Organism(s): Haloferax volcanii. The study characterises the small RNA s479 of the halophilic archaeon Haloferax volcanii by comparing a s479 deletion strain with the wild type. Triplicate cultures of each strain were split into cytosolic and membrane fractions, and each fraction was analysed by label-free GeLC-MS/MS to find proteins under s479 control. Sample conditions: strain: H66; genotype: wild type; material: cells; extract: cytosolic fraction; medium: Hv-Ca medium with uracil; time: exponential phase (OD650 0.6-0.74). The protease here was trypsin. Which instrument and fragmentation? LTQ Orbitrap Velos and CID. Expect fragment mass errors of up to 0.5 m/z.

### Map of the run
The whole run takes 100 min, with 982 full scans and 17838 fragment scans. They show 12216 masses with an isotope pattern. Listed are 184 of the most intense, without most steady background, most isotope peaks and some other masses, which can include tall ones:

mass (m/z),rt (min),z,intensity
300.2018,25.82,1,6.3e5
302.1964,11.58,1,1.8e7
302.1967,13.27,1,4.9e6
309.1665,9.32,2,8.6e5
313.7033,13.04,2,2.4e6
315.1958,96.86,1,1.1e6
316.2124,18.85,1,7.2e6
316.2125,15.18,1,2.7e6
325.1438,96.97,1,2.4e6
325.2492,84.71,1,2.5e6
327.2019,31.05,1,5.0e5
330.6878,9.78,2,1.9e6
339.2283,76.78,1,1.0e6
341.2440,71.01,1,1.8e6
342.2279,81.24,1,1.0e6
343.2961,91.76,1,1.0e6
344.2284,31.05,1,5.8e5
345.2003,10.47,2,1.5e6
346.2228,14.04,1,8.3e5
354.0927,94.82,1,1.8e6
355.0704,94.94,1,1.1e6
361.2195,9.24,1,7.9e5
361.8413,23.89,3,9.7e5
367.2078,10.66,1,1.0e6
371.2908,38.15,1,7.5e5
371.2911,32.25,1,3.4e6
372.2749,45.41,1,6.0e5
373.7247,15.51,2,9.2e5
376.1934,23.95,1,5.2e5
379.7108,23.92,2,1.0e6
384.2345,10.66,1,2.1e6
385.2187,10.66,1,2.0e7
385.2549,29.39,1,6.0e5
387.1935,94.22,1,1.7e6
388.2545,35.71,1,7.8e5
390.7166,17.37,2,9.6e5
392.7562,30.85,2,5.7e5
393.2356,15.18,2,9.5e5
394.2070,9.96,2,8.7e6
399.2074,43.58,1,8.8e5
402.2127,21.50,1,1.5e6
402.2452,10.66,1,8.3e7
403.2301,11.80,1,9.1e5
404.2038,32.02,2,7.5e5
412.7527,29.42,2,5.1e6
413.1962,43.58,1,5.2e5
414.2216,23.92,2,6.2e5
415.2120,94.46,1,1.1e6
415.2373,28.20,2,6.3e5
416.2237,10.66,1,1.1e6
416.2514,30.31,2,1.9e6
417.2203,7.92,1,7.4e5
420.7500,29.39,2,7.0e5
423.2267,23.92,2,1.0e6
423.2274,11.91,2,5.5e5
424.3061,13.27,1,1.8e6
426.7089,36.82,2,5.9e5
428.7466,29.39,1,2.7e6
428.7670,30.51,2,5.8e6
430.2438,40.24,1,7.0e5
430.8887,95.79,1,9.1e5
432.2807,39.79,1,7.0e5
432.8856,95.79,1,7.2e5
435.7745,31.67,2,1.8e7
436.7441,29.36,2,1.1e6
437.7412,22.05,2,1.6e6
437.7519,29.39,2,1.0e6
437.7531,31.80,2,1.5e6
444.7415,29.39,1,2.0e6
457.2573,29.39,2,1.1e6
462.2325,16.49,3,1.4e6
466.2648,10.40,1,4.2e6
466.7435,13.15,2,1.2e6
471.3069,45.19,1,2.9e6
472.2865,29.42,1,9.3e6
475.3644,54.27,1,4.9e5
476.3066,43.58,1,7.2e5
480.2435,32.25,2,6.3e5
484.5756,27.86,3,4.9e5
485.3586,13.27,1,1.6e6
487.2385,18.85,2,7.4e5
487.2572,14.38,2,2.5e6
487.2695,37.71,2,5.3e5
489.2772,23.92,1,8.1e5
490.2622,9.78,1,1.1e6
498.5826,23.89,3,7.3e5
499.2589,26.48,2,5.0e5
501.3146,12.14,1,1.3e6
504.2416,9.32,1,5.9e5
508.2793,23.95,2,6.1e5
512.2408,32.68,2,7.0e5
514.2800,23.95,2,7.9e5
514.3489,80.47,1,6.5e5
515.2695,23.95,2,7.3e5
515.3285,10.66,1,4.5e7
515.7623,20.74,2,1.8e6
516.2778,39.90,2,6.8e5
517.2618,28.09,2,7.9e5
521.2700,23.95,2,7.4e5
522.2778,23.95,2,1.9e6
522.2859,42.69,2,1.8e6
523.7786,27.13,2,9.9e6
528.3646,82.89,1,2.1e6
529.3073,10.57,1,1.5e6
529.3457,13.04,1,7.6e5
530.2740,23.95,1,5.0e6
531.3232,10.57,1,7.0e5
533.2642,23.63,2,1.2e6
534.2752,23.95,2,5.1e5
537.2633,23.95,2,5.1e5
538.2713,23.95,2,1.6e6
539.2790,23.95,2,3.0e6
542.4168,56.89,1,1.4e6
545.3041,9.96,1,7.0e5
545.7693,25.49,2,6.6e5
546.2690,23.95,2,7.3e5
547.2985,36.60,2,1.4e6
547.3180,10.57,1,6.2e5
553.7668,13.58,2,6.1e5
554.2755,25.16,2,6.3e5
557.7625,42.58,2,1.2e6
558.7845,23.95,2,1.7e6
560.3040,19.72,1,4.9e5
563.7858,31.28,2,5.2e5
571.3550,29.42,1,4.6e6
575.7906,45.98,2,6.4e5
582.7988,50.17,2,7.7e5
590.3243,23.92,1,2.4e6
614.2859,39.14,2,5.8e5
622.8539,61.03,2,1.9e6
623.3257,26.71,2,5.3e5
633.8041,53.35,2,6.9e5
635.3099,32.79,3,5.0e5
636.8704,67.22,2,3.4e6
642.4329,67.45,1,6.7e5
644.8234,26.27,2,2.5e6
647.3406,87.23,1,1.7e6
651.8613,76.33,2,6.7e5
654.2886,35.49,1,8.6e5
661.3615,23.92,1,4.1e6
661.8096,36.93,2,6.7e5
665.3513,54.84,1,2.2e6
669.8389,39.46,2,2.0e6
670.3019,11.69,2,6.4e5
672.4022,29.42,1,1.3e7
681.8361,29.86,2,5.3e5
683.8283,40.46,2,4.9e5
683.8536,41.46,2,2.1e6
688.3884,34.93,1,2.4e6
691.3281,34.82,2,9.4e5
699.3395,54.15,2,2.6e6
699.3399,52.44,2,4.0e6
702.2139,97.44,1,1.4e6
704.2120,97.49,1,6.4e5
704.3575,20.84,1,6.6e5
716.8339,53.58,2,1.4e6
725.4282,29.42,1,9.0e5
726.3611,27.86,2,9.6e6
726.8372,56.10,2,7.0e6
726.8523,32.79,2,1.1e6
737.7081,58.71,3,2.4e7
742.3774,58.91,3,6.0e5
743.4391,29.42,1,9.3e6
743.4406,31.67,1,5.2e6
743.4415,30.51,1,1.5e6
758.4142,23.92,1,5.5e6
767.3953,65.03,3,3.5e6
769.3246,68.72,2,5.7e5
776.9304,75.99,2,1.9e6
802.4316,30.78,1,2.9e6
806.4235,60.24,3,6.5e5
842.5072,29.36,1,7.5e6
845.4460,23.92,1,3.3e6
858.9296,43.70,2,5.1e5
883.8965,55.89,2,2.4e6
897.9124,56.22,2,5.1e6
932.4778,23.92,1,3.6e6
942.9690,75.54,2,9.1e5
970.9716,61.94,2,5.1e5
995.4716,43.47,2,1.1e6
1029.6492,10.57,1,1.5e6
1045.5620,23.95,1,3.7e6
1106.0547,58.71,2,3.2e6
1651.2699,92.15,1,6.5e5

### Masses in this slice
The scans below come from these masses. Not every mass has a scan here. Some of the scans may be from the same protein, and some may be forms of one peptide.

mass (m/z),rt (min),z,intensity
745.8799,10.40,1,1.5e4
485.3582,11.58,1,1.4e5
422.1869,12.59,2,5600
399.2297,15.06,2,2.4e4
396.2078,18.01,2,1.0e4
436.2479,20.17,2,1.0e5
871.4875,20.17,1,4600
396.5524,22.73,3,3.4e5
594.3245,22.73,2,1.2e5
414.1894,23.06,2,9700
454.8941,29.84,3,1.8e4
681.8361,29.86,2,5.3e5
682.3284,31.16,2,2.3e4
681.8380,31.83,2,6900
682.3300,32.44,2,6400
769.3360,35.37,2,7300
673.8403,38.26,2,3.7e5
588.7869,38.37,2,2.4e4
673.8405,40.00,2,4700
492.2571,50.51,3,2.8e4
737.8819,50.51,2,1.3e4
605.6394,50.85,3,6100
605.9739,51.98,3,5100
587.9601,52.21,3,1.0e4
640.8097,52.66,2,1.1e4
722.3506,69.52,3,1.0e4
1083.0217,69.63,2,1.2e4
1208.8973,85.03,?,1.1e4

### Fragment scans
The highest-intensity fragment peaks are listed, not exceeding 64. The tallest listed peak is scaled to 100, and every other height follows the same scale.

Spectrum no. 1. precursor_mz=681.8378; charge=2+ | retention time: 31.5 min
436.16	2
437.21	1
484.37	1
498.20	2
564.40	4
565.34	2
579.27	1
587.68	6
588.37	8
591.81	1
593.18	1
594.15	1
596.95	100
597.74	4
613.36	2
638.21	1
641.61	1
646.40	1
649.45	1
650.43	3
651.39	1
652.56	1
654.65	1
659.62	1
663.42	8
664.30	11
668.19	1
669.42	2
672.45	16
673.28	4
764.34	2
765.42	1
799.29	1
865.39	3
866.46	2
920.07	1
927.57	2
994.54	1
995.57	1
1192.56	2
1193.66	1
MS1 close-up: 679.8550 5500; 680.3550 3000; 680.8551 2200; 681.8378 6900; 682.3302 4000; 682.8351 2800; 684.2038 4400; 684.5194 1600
Peptide: GIPTETSIQNM[Oxidation]R [99%]
Peak assignments:
  436.16 y3
  564.40 y4
  565.34 y4 iso1
  587.68 y10-H2O++
  596.95 y10++
  672.45 p-H2O++
  764.34 y6
  765.42 y6 iso1
  865.39 y7
  927.57 b9

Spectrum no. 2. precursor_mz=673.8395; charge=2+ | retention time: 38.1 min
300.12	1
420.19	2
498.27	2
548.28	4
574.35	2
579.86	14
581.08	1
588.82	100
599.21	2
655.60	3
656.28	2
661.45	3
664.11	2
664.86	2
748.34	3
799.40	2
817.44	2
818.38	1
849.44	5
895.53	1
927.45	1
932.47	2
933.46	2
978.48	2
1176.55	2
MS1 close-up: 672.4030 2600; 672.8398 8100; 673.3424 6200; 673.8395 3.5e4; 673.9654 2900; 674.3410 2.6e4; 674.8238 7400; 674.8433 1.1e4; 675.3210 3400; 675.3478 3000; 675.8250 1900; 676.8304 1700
Against scan 1, this peptide measures about 16.00 Da lighter. Recurring here: scan 1's b9. Shifted by that mass, divided by the ion's charge: that scan's y3 to 420.19, y4 to 548.28, y6 to 748.34, y7 to 849.44, y10++ to 588.82.
Peptide: GIPTETSIQNMR [99%]
Peak assignments:
  420.19 y3
  498.27 b5
  548.28 y4
  579.86 y10-H2O++
  588.82 y10++
  661.45 y5
  664.86 p-H2O++
  748.34 y6
  799.40 b8
  849.44 y7
  927.45 b9

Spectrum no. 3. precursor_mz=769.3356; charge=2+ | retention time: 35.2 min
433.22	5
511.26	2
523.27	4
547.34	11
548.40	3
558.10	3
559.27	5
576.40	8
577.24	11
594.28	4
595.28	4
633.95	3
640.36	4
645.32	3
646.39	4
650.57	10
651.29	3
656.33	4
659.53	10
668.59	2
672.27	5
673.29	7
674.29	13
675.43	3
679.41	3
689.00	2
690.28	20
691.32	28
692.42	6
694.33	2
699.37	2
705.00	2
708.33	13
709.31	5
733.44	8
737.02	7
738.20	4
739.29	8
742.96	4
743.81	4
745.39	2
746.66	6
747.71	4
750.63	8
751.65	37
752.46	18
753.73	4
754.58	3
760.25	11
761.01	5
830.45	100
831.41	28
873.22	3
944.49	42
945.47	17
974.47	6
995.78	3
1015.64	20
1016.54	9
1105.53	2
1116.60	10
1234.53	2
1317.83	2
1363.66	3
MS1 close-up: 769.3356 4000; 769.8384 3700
Peptide: GYSNTANPWNEER [99%]
Peak assignments:
  433.22 y3
  523.27 b5
  547.34 y4
  548.40 y4 iso1
  576.40 b6-H2O
  577.24 b6-NH3
  594.28 b6
  650.57 y11-H2O++
  659.53 y11++
  690.28 b7-H2O
  691.32 b7-NH3
  692.42 b7-NH3 iso1
  708.33 b7
  709.31 b7 iso1
  733.44 y5
  760.25 p-H2O++
  830.45 y6
  831.41 y6 iso1
  944.49 y7
  945.47 y7 iso1
  974.47 b9-NH3
  1015.64 y8
  1016.54 y8 iso1
  1105.53 b10
  1116.60 y9
  1234.53 b11
  1363.66 b12

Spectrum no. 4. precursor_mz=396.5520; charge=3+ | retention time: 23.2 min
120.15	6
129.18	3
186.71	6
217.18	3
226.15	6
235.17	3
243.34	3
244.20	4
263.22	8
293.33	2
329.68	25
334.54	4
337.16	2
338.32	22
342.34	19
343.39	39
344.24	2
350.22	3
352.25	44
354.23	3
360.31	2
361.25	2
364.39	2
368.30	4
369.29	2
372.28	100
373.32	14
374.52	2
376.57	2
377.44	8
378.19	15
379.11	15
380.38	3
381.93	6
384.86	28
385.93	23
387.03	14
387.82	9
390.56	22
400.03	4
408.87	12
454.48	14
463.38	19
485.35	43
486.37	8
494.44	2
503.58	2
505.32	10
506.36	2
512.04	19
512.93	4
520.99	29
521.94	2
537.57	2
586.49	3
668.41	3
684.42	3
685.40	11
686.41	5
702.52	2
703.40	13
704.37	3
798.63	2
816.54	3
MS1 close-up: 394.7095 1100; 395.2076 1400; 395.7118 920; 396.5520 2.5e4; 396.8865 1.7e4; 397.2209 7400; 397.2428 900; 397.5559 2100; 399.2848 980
Peptide: FDKNPTIPQK [99%]
Peak assignments:
  235.17 a2
  263.22 b2
  342.34 y6++
  343.39 b6-H2O++
  352.25 b6++
  354.23 y3-H2O
  372.28 y3
  373.32 y3 iso1
  408.87 b7++
  454.48 y8-H2O++
  463.38 y8++
  485.35 y4
  486.37 y4 iso1
  505.32 b4
  506.36 b4 iso1
  520.99 y9++
  586.49 y5
  685.40 b6-H2O
  703.40 b6
  704.37 b6 iso1
  816.54 b7

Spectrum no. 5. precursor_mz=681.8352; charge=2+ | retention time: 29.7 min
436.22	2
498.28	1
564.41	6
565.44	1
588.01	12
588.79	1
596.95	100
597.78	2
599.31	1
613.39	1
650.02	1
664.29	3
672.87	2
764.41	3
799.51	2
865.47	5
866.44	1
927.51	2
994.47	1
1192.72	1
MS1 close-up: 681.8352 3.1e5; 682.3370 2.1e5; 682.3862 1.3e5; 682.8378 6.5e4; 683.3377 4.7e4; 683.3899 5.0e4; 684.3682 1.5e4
The same precursor as scan 1, but 2 min earlier. The peaks in common include scan 1's b9, y3, y4, y6, y7 and y10++.
Peptide: GIPTETSIQNM[Oxidation]R [99%]
Peak assignments:
  436.22 y3
  498.28 b5
  564.41 y4
  565.44 y4 iso1
  588.01 y10-H2O++
  596.95 y10++
  599.31 b6
  764.41 y6
  865.47 y7
  866.44 y7 iso1
  927.51 b9

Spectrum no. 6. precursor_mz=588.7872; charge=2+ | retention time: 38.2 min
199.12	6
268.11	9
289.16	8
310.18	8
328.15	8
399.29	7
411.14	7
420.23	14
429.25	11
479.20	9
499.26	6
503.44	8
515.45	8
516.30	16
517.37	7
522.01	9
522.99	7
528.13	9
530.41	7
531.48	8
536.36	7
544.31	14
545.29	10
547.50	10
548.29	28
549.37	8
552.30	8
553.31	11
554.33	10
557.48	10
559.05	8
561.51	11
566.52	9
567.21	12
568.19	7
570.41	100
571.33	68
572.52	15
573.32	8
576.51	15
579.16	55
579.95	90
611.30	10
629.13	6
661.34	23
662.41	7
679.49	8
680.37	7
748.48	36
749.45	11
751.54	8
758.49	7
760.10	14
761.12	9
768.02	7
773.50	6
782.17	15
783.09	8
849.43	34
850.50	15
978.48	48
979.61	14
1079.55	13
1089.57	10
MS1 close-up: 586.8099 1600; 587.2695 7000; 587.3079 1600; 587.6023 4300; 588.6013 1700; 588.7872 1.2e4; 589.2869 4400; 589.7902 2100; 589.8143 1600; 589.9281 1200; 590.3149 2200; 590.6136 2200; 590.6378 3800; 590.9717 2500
Relative to scan 2, this peptide measures about 170.10 Da lighter. The peaks in common include scan 2's y3, y4, y5, y6 and y7. Shifted by that mass: that scan's b5 to 328.15 (b3 here).
Peptide: PTETSIQNMR [99%]
Peak assignments:
  199.12 b2
  289.16 y2-NH3
  310.18 b3-H2O
  328.15 b3
  411.14 b4-H2O
  420.23 y3
  429.25 b4
  499.26 b5-NH3
  516.30 b5
  517.37 b5 iso1
  530.41 y4-H2O
  548.29 y4
  549.37 y4 iso1
  579.95 p-H2O++
  611.30 b6-H2O
  661.34 y5
  662.41 y5 iso1
  748.48 y6
  749.45 y6 iso1
  849.43 y7
  850.50 y7 iso1
  978.48 y8
  979.61 y8 iso1
  1079.55 y9

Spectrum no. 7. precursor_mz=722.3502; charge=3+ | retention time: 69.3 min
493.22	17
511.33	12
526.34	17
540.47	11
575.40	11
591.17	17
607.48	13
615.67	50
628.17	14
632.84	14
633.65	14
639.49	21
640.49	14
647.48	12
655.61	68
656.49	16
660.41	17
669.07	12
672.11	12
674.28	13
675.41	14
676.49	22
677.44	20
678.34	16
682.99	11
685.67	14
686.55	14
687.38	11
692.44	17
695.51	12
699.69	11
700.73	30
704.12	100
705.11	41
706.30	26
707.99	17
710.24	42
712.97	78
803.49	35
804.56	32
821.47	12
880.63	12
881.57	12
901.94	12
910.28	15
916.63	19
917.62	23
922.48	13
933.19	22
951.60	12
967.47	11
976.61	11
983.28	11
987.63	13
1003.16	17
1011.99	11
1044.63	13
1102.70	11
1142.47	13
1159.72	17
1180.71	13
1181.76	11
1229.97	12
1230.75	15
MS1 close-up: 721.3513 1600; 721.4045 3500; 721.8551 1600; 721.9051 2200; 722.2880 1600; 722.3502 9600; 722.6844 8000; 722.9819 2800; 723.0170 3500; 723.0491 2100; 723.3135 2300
Peptide: AAADSGPLAGVLGYTDDEVTSR [90%]
Peak assignments:
  591.17 y5
  821.47 y7
  901.94 b19++
  922.48 y8
  976.61 y19++
  1011.99 y20++
  1142.47 y10

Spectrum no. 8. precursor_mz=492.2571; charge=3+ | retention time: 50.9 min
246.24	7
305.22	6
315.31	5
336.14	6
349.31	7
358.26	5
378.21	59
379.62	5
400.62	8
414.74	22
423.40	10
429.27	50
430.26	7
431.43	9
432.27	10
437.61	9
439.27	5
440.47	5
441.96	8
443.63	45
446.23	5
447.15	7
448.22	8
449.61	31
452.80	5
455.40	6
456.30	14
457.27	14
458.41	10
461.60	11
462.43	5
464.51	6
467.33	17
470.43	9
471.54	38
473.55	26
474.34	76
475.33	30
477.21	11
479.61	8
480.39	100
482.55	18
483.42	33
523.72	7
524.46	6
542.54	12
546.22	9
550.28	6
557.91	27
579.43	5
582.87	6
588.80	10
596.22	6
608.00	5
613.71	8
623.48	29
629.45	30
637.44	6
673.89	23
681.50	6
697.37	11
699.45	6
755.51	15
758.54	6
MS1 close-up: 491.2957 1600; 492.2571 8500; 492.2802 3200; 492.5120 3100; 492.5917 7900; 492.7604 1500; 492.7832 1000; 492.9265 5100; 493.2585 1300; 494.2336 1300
Peptide: GATMDKIESALNPK [99%]
Peak assignments:
  358.26 y3
  467.33 b9++
  471.54 y4
  473.55 y13+++
  542.54 y5
  557.91 y10++
  623.48 y11++
  629.45 y6
  673.89 y12++
  758.54 y7

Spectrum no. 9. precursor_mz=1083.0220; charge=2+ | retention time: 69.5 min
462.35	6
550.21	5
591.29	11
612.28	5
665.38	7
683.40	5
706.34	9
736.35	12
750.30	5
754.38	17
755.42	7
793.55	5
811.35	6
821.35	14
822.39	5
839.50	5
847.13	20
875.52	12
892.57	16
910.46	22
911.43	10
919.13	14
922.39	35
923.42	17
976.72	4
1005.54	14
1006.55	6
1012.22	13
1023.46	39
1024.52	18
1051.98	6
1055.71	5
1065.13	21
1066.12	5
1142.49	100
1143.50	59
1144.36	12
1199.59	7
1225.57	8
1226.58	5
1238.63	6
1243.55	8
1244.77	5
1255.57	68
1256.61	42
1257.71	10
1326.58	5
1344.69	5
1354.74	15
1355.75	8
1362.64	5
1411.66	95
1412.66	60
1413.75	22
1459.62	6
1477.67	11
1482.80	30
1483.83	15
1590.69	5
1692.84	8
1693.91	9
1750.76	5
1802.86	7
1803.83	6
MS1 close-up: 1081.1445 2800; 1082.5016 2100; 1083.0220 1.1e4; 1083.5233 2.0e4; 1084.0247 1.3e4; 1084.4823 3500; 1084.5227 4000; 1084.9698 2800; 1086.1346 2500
Same neutral mass as scan 7, at another charge and at about the same time. The peaks in common include that scan's y5, y7, y8, y10, y19++ and y20++.
Peptide: AAADSGPLAGVLGYTDDEVTSR [99%]
Peak assignments:
  462.35 y4
  591.29 y5
  665.38 b8-H2O
  683.40 b8
  706.34 y6
  736.35 b9-H2O
  754.38 b9
  755.42 b9 iso1
  811.35 b10
  821.35 y7
  822.39 y7 iso1
  847.13 y16++
  875.52 y17++
  892.57 b11-H2O
  910.46 b11
  911.43 b11 iso1
  919.13 y18++
  922.39 y8
  923.42 y8 iso1
  976.72 y19++
  1005.54 b12-H2O
  1012.22 y20++
  1023.46 b12
  1024.52 b12 iso1
  1142.49 y10
  1143.50 y10 iso1
  1225.57 b14-H2O
  1226.58 b14-H2O iso1
  1238.63 y11-NH3
  1243.55 b14
  1255.57 y11
  1256.61 y11 iso1
  1326.58 b15-H2O
  1344.69 b15
  1354.74 y12
  1355.75 y12 iso1
  1411.66 y13
  1412.66 y13 iso1
  1459.62 b16
  1482.80 y14
  1483.83 y14 iso1
  1692.84 y16
  1693.91 y16 iso1
  1802.86 b19
  1803.83 b19 iso1

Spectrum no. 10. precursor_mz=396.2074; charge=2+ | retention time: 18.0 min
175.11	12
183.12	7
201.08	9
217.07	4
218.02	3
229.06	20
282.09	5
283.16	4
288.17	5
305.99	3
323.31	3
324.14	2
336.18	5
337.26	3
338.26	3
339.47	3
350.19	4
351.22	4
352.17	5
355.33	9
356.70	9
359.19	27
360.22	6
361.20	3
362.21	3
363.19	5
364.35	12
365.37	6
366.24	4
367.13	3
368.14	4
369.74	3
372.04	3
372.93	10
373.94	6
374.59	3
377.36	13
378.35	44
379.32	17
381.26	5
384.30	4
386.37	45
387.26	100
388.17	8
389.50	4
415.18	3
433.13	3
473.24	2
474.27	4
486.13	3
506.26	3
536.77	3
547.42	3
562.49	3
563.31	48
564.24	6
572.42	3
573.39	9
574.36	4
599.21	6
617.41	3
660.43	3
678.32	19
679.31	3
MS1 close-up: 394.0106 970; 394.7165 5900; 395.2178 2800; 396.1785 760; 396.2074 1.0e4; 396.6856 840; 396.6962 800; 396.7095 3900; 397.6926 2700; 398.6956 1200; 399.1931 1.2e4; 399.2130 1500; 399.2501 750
Peptide: LDGM[Oxidation]AIR [99%]
Peak assignments:
  175.11 y1
  201.08 a2
  229.06 b2
  288.17 y2
  359.19 y3
  360.22 y3 iso1
  387.26 p-H2O++
  415.18 b4-H2O
  433.13 b4
  506.26 y4
  563.31 y5
  564.24 y5 iso1
  678.32 y6
  679.31 y6 iso1

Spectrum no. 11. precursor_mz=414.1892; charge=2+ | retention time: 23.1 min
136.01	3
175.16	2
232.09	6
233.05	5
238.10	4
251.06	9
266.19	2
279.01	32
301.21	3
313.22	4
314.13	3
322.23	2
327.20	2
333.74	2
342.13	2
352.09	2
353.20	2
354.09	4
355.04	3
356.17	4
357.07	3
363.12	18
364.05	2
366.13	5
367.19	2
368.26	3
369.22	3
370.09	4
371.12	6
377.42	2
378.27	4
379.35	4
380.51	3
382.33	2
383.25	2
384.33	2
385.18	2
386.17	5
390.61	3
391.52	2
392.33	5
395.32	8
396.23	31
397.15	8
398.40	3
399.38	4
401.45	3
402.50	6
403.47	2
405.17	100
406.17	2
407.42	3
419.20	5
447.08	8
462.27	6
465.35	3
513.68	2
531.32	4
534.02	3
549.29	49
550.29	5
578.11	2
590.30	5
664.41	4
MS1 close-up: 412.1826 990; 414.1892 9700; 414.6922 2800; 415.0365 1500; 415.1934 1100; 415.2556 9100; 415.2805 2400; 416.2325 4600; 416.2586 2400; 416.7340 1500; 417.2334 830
Peptide: YDSVMGR [99%]
Peak assignments:
  175.16 y1
  232.09 y2
  251.06 a2
  279.01 b2
  363.12 y3
  364.05 y3 iso1
  366.13 b3
  405.17 p-H2O++
  462.27 y4
  549.29 y5
  550.29 y5 iso1

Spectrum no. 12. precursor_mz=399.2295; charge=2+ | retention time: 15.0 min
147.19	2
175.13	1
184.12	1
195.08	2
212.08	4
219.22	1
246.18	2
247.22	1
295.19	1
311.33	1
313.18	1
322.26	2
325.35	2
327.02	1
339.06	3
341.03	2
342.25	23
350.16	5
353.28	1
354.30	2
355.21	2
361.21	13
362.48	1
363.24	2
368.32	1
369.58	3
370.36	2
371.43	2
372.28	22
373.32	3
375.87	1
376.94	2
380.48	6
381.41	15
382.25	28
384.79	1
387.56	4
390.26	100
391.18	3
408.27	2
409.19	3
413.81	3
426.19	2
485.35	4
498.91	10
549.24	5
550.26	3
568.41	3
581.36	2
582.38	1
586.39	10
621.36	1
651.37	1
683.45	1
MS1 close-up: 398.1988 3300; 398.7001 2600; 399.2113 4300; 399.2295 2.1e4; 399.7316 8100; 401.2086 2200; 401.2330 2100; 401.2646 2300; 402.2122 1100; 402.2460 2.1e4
Relative to scan 4, this peptide measures about 390.19 Da lighter. Recurring here: scan 4's y3, y4, y5 and y6++. Moved by the same mass: that scan's b7 to 426.19 (b4 here).
Peptide: NPTIPQK [99%]
Peak assignments:
  195.08 b2-NH3
  212.08 b2
  342.25 y6++
  355.21 y3-NH3
  372.28 y3
  373.32 y3 iso1
  390.26 p-H2O++
  408.27 b4-H2O
  409.19 b4-NH3
  426.19 b4
  485.35 y4
  568.41 y5-H2O
  586.39 y5

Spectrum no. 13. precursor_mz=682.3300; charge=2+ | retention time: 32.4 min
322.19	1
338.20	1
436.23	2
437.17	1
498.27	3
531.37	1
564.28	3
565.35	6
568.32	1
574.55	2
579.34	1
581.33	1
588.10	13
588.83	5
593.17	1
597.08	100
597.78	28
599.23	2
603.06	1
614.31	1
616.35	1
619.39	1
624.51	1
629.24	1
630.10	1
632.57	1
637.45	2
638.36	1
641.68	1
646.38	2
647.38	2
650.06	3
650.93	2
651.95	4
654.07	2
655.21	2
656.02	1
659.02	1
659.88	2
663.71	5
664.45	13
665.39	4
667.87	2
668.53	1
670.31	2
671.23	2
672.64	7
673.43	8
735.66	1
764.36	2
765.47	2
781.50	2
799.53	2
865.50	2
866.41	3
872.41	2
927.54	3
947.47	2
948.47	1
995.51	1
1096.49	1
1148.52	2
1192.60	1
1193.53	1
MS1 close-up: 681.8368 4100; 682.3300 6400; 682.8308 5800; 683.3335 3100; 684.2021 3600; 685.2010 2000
Compared with scan 5, this peptide measures about 0.99 Da heavier. Recurring here: that scan's b5, b9 and y10++.
Peptide: GIPTETSIQN[Deamidated]M[Oxidation]R [90%]; alternatively GIPTETSIQ[Deamidated]NM[Oxidation]R [10%]
Peak assignments (top candidate):
  498.27 b5
  565.35 y4
  588.10 y10-H2O++
  597.08 y10++
  673.43 p-H2O++
  866.41 y7
  927.54 b9

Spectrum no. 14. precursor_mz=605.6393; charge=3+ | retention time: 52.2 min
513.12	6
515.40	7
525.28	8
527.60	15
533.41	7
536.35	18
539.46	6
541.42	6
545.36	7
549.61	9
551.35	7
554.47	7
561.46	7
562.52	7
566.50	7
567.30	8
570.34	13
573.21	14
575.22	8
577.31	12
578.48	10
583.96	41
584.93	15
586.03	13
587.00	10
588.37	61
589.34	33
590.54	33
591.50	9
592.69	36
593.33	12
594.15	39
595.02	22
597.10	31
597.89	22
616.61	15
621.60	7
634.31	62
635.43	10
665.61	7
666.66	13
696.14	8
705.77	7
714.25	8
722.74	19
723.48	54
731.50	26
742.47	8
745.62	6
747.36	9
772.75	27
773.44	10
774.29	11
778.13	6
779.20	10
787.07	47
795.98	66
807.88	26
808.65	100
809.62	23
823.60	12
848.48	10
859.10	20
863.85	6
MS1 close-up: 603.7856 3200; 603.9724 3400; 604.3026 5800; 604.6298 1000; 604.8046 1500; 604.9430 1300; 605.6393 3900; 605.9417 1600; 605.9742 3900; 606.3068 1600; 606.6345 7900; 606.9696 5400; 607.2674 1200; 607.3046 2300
Peptide: VTAVNVDDDAALTAFHR [55%]
Peak assignments:
  536.35 b11++
  583.96 b12-H2O++
  592.69 b12++
  616.61 y11++
  634.31 b13-H2O++
  807.88 y15++

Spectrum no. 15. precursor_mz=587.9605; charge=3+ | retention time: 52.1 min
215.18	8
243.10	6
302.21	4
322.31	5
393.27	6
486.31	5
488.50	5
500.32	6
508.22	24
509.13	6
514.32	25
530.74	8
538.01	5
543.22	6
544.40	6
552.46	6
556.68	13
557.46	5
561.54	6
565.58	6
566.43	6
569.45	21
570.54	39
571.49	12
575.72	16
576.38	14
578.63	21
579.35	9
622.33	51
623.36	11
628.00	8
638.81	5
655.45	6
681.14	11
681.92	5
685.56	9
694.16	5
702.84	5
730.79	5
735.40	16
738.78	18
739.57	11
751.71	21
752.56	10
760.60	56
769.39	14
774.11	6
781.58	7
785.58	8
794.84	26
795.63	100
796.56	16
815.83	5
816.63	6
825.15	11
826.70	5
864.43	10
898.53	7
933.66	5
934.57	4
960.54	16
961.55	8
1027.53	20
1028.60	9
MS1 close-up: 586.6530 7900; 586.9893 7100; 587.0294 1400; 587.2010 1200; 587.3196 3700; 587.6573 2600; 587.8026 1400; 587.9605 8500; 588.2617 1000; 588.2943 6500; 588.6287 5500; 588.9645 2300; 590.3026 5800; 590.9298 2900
Peptide: LEDKPSVEEINDAFR [99%]
Peak assignments:
  215.18 a2
  243.10 b2
  322.31 y2
  393.27 y3
  486.31 b4
  508.22 y4
  509.13 y4 iso1
  514.32 b9++
  570.54 b10++
  622.33 y5
  623.36 y5 iso1
  628.00 b11++
  638.81 y11++
  685.56 b12++
  702.84 y12++
  735.40 y6
  760.60 y13++
  769.39 b7
  794.84 b14++
  825.15 y14++
  864.43 y7
  898.53 b8
  1027.53 b9
  1028.60 b9 iso1

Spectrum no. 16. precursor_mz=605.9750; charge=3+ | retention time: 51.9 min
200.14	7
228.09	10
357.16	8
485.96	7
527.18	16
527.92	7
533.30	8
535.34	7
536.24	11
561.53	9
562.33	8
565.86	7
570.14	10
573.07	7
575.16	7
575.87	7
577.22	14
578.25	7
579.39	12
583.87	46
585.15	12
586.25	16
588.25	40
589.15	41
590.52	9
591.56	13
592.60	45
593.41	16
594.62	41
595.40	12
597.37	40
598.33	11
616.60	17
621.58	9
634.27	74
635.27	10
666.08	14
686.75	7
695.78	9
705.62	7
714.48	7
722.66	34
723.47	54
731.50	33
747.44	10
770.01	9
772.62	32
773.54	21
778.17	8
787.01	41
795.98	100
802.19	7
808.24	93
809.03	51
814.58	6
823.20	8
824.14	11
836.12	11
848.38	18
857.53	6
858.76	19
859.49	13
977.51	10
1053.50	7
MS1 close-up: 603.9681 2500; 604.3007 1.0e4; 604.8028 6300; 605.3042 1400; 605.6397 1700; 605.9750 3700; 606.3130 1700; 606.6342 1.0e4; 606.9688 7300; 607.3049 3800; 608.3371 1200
Peptide: VTAVNVDDDAALTAFHR with an M+1 precursor [65%]
Peak assignments:
  536.24 b11++
  583.87 b12-H2O++
  592.60 b12++
  616.60 y11++
  634.27 b13-H2O++
  666.08 y12++
  722.66 y13++
  772.62 y14++
  808.24 y15++
  814.58 b8
  858.76 y16++
  1053.50 b11-H2O

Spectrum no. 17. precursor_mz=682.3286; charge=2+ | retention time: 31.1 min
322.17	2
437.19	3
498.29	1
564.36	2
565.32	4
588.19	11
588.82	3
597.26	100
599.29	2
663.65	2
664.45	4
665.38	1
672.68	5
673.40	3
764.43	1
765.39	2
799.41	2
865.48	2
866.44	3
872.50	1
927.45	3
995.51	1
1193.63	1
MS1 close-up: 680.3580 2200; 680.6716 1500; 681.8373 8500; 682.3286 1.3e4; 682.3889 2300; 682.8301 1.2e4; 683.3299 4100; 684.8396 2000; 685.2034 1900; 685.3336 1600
Same precursor as scan 13. The peaks in common include that scan's b5, b9, y4, y7 and y10++.
Peptide: GIPTETSIQN[Deamidated]M[Oxidation]R [98%]
Peak assignments:
  322.17 y2
  437.19 y3
  498.29 b5
  565.32 y4
  588.19 y10-H2O++
  597.26 y10++
  599.29 b6
  673.40 p-H2O++
  765.39 y6
  799.41 b8
  866.44 y7
  927.45 b9

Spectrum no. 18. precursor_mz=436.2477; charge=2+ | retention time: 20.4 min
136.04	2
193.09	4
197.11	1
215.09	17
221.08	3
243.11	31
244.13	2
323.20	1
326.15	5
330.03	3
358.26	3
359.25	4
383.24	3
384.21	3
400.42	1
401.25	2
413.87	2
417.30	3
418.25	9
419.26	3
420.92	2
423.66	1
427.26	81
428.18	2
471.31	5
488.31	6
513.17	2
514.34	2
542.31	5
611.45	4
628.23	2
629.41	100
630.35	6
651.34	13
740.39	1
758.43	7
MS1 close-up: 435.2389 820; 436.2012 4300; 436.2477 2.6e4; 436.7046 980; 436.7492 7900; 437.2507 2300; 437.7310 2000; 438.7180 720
Relative to scan 8, this peptide measures about 603.27 Da lighter. The peaks in common include scan 8's y3, y4, y5, y6 and y7.
Peptide: IESALNPK [99%]
Peak assignments:
  215.09 a2
  243.11 b2
  244.13 y2
  330.03 b3
  358.26 y3
  383.24 b4-H2O
  401.25 b4
  427.26 p-H2O++
  471.31 y4
  542.31 y5
  628.23 b6
  629.41 y6
  630.35 y6 iso1
  740.39 y7-H2O
  758.43 y7

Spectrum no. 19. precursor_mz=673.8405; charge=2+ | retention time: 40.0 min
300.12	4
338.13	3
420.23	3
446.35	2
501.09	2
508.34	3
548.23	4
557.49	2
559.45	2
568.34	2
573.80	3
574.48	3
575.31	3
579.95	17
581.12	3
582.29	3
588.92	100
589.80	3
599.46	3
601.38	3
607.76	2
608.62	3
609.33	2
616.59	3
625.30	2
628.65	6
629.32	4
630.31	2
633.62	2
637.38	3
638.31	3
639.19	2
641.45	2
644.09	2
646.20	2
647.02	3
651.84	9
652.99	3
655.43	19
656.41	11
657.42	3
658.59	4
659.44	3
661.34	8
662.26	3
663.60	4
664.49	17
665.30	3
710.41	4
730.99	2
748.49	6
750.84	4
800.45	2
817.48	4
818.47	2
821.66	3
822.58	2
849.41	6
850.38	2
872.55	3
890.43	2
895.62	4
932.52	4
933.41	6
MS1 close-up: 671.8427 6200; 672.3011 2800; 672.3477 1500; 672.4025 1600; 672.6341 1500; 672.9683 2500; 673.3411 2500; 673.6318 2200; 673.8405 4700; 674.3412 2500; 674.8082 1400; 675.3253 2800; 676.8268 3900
The same precursor as scan 2, but 2 min later. The peaks in common include that scan's y3, y4, y5, y7 and y10++.
Peptide: GIPTETSIQNMR [99%]
Peak assignments:
  420.23 y3
  548.23 y4
  579.95 y10-H2O++
  588.92 y10++
  661.34 y5
  662.26 y5 iso1
  849.41 y7
  850.38 y7 iso1

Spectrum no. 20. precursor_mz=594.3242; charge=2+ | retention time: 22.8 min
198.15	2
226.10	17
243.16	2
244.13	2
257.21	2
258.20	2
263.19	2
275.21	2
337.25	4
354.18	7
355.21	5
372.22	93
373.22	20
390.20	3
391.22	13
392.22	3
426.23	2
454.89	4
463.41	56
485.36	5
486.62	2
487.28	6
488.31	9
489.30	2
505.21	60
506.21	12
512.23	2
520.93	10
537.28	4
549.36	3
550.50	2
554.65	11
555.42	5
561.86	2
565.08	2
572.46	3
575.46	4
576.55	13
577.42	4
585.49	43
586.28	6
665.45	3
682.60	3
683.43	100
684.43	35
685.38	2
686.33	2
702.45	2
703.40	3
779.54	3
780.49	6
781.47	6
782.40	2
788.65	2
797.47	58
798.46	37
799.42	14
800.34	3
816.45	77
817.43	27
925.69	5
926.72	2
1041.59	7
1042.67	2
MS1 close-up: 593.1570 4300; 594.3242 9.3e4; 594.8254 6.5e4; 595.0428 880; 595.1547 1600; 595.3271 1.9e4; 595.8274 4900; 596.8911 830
Same neutral mass as scan 4, at another charge and at about the same time. Shared peaks include that scan's b4, b6, b7, y3, y4, y8++ and y9++.
Peptide: FDKNPTIPQK [99%]
Peak assignments:
  257.21 y2-H2O
  275.21 y2
  354.18 y3-H2O
  372.22 y3
  391.22 b3
  392.22 b3 iso1
  463.41 y8++
  485.36 y4
  487.28 b4-H2O
  488.31 b4-NH3
  489.30 b4-NH3 iso1
  505.21 b4
  506.21 b4 iso1
  520.93 y9++
  585.49 p-H2O++
  665.45 y6-H2O
  683.43 y6
  684.43 y6 iso1
  686.33 b6-NH3
  703.40 b6
  779.54 y7-H2O
  780.49 y7-NH3
  797.47 y7
  798.46 y7 iso1
  816.45 b7
  817.43 b7 iso1
  925.69 y8
  926.72 y8 iso1
  1041.59 b9
  1042.67 b9 iso1

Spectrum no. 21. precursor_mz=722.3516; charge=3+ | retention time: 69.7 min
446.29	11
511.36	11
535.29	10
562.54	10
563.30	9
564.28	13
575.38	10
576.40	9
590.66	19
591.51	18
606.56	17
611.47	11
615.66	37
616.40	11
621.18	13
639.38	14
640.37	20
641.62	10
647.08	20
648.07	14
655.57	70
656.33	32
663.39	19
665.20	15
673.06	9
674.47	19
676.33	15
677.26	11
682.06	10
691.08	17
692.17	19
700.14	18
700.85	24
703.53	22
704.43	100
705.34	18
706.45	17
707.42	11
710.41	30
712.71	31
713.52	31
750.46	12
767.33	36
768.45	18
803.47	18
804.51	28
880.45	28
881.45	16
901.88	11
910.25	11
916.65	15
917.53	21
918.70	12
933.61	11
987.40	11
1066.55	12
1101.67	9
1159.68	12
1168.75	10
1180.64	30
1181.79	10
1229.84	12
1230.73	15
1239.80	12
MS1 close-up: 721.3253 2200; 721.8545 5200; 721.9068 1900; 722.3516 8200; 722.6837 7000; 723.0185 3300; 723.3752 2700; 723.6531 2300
Peptide: AAADSGPLAGVLGYTDDEVTSR [60%]
Peak assignments:
  673.06 b15++
  901.88 b19++

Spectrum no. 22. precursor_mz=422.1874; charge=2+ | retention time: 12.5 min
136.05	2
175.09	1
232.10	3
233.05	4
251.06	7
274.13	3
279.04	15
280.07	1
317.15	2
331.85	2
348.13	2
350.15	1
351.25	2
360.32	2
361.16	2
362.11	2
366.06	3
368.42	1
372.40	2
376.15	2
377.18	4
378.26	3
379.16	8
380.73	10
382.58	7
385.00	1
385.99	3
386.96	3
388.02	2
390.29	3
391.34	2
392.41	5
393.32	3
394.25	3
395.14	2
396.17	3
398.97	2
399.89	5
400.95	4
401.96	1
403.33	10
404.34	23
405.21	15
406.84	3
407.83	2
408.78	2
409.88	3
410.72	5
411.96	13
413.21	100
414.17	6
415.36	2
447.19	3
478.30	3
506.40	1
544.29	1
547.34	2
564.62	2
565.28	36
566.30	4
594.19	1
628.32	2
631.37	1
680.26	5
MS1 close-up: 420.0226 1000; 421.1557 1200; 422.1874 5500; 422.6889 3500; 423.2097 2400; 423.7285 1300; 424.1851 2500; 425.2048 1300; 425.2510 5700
Relative to scan 11, this peptide measures about 16.00 Da heavier. Shared peaks include scan 11's b2, b3 and y2. Shifted by that mass: scan 11's y3 to 379.16, y4 to 478.30, y5 to 565.28.
Peptide: YDSVM[Oxidation]GR [99%]
Peak assignments:
  232.10 y2
  251.06 a2
  279.04 b2
  366.06 b3
  379.16 y3
  413.21 p-H2O++
  447.19 b4-H2O
  478.30 y4
  565.28 y5
  566.30 y5 iso1
  680.26 y6

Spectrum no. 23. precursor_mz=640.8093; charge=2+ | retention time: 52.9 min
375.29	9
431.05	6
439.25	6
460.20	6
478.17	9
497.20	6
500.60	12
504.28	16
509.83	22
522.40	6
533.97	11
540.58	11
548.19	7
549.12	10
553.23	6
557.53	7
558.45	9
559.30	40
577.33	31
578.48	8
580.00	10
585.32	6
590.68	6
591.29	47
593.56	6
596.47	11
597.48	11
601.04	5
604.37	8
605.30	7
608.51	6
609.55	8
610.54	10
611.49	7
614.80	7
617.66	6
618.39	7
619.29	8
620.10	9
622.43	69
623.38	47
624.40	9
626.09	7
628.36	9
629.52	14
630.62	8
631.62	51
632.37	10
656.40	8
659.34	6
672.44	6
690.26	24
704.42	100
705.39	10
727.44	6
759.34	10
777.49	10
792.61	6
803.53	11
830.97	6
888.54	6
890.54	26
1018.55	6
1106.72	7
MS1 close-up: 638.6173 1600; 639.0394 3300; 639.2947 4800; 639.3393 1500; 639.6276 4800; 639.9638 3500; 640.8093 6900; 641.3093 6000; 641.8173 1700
Peptide: DFQSVISEEAR [99%]
Peak assignments:
  375.29 y3
  460.20 b4-H2O
  478.17 b4
  504.28 y4
  509.83 y9++
  559.30 b5-H2O
  577.33 b5
  578.48 b5 iso1
  591.29 y5
  631.62 p-H2O++
  672.44 b6-H2O
  690.26 b6
  704.42 y6
  705.39 y6 iso1
  759.34 b7-H2O
  777.49 b7
  803.53 y7
  888.54 b8-H2O
  890.54 y8

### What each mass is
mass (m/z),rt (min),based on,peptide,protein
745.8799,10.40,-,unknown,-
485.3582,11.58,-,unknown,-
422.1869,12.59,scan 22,YDSVM[Oxidation]GR,glyceraldehyde-3-phosphate dehydrogenase (NAD(P)(+)) (phosphorylating) (A0A384LEV9)
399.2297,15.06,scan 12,NPTIPQK,Uncharacterized protein (A0A8T5CJA7)
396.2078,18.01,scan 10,LDGM[Oxidation]AIR,glyceraldehyde-3-phosphate dehydrogenase (NAD(P)(+)) (phosphorylating) (A0A384LEV9)
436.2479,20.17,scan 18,IESALNPK,Uncharacterized protein (A0A8T5CJA7)
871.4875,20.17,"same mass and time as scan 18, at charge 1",IESALNPK,Uncharacterized protein (A0A8T5CJA7)
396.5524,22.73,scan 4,FDKNPTIPQK,Uncharacterized protein (A0A8T5CJA7)
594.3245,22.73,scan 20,FDKNPTIPQK,Uncharacterized protein (A0A8T5CJA7)
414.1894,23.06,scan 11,YDSVMGR,glyceraldehyde-3-phosphate dehydrogenase (NAD(P)(+)) (phosphorylating) (A0A384LEV9)
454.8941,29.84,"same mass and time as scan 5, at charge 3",GIPTETSIQNM[Oxidation]R,Uncharacterized protein (A0A8T5CJA7)
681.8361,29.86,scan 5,GIPTETSIQNM[Oxidation]R,Uncharacterized protein (A0A8T5CJA7)
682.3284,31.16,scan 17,GIPTETSIQN[Deamidated]M[Oxidation]R,Uncharacterized protein (A0A8T5CJA7)
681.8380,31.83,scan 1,GIPTETSIQNM[Oxidation]R,Uncharacterized protein (A0A8T5CJA7)
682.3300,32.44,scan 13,GIPTETSIQN[Deamidated]M[Oxidation]R (site uncertain),Uncharacterized protein (A0A8T5CJA7)
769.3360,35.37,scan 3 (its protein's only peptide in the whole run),GYSNTANPWNEER,Molybdopterin-dependent oxidoreductase (A0A6C0USV6) (rests on one peptide)
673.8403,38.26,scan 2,GIPTETSIQNMR,Uncharacterized protein (A0A8T5CJA7)
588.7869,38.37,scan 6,PTETSIQNMR,Uncharacterized protein (A0A8T5CJA7)
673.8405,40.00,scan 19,GIPTETSIQNMR,Uncharacterized protein (A0A8T5CJA7)
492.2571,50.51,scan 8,GATMDKIESALNPK,Uncharacterized protein (A0A8T5CJA7)
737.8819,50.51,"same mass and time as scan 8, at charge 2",GATMDKIESALNPK,Uncharacterized protein (A0A8T5CJA7)
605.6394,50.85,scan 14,VTAVNVDDDAALTAFHR (uncertain),"trpB, if the peptide is right"
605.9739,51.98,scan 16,VTAVNVDDDAALTAFHR with an M+1 precursor (uncertain),"trpB, if the peptide is right"
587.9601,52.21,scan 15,LEDKPSVEEINDAFR,glyceraldehyde-3-phosphate dehydrogenase (NAD(P)(+)) (phosphorylating) (A0A384LEV9)
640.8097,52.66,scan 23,DFQSVISEEAR,trpB
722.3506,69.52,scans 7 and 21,AAADSGPLAGVLGYTDDEVTSR,glyceraldehyde-3-phosphate dehydrogenase (NAD(P)(+)) (phosphorylating) (A0A384LEV9)
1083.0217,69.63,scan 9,AAADSGPLAGVLGYTDDEVTSR,glyceraldehyde-3-phosphate dehydrogenase (NAD(P)(+)) (phosphorylating) (A0A384LEV9)
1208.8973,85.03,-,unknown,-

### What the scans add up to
- Scans 1, 2, 4, 5, 6, 8, 12, 13, 17, 18, 19 and 20: 6 peptides of Uncharacterized protein (JK351_19775, A0A8T5CJA7). These scans cover residues 158-171 and 176-197 of its 213 residues.
- Scans 7, 9, 10, 11, 15 and 22: 4 peptides of glyceraldehyde-3-phosphate dehydrogenase (NAD(P)(+)) (phosphorylating) (C498_16269, A0A384LEV9). These scans cover residues 63-69, 242-248 and 263-299 of its 350 residues. Scan 21 may belong here too.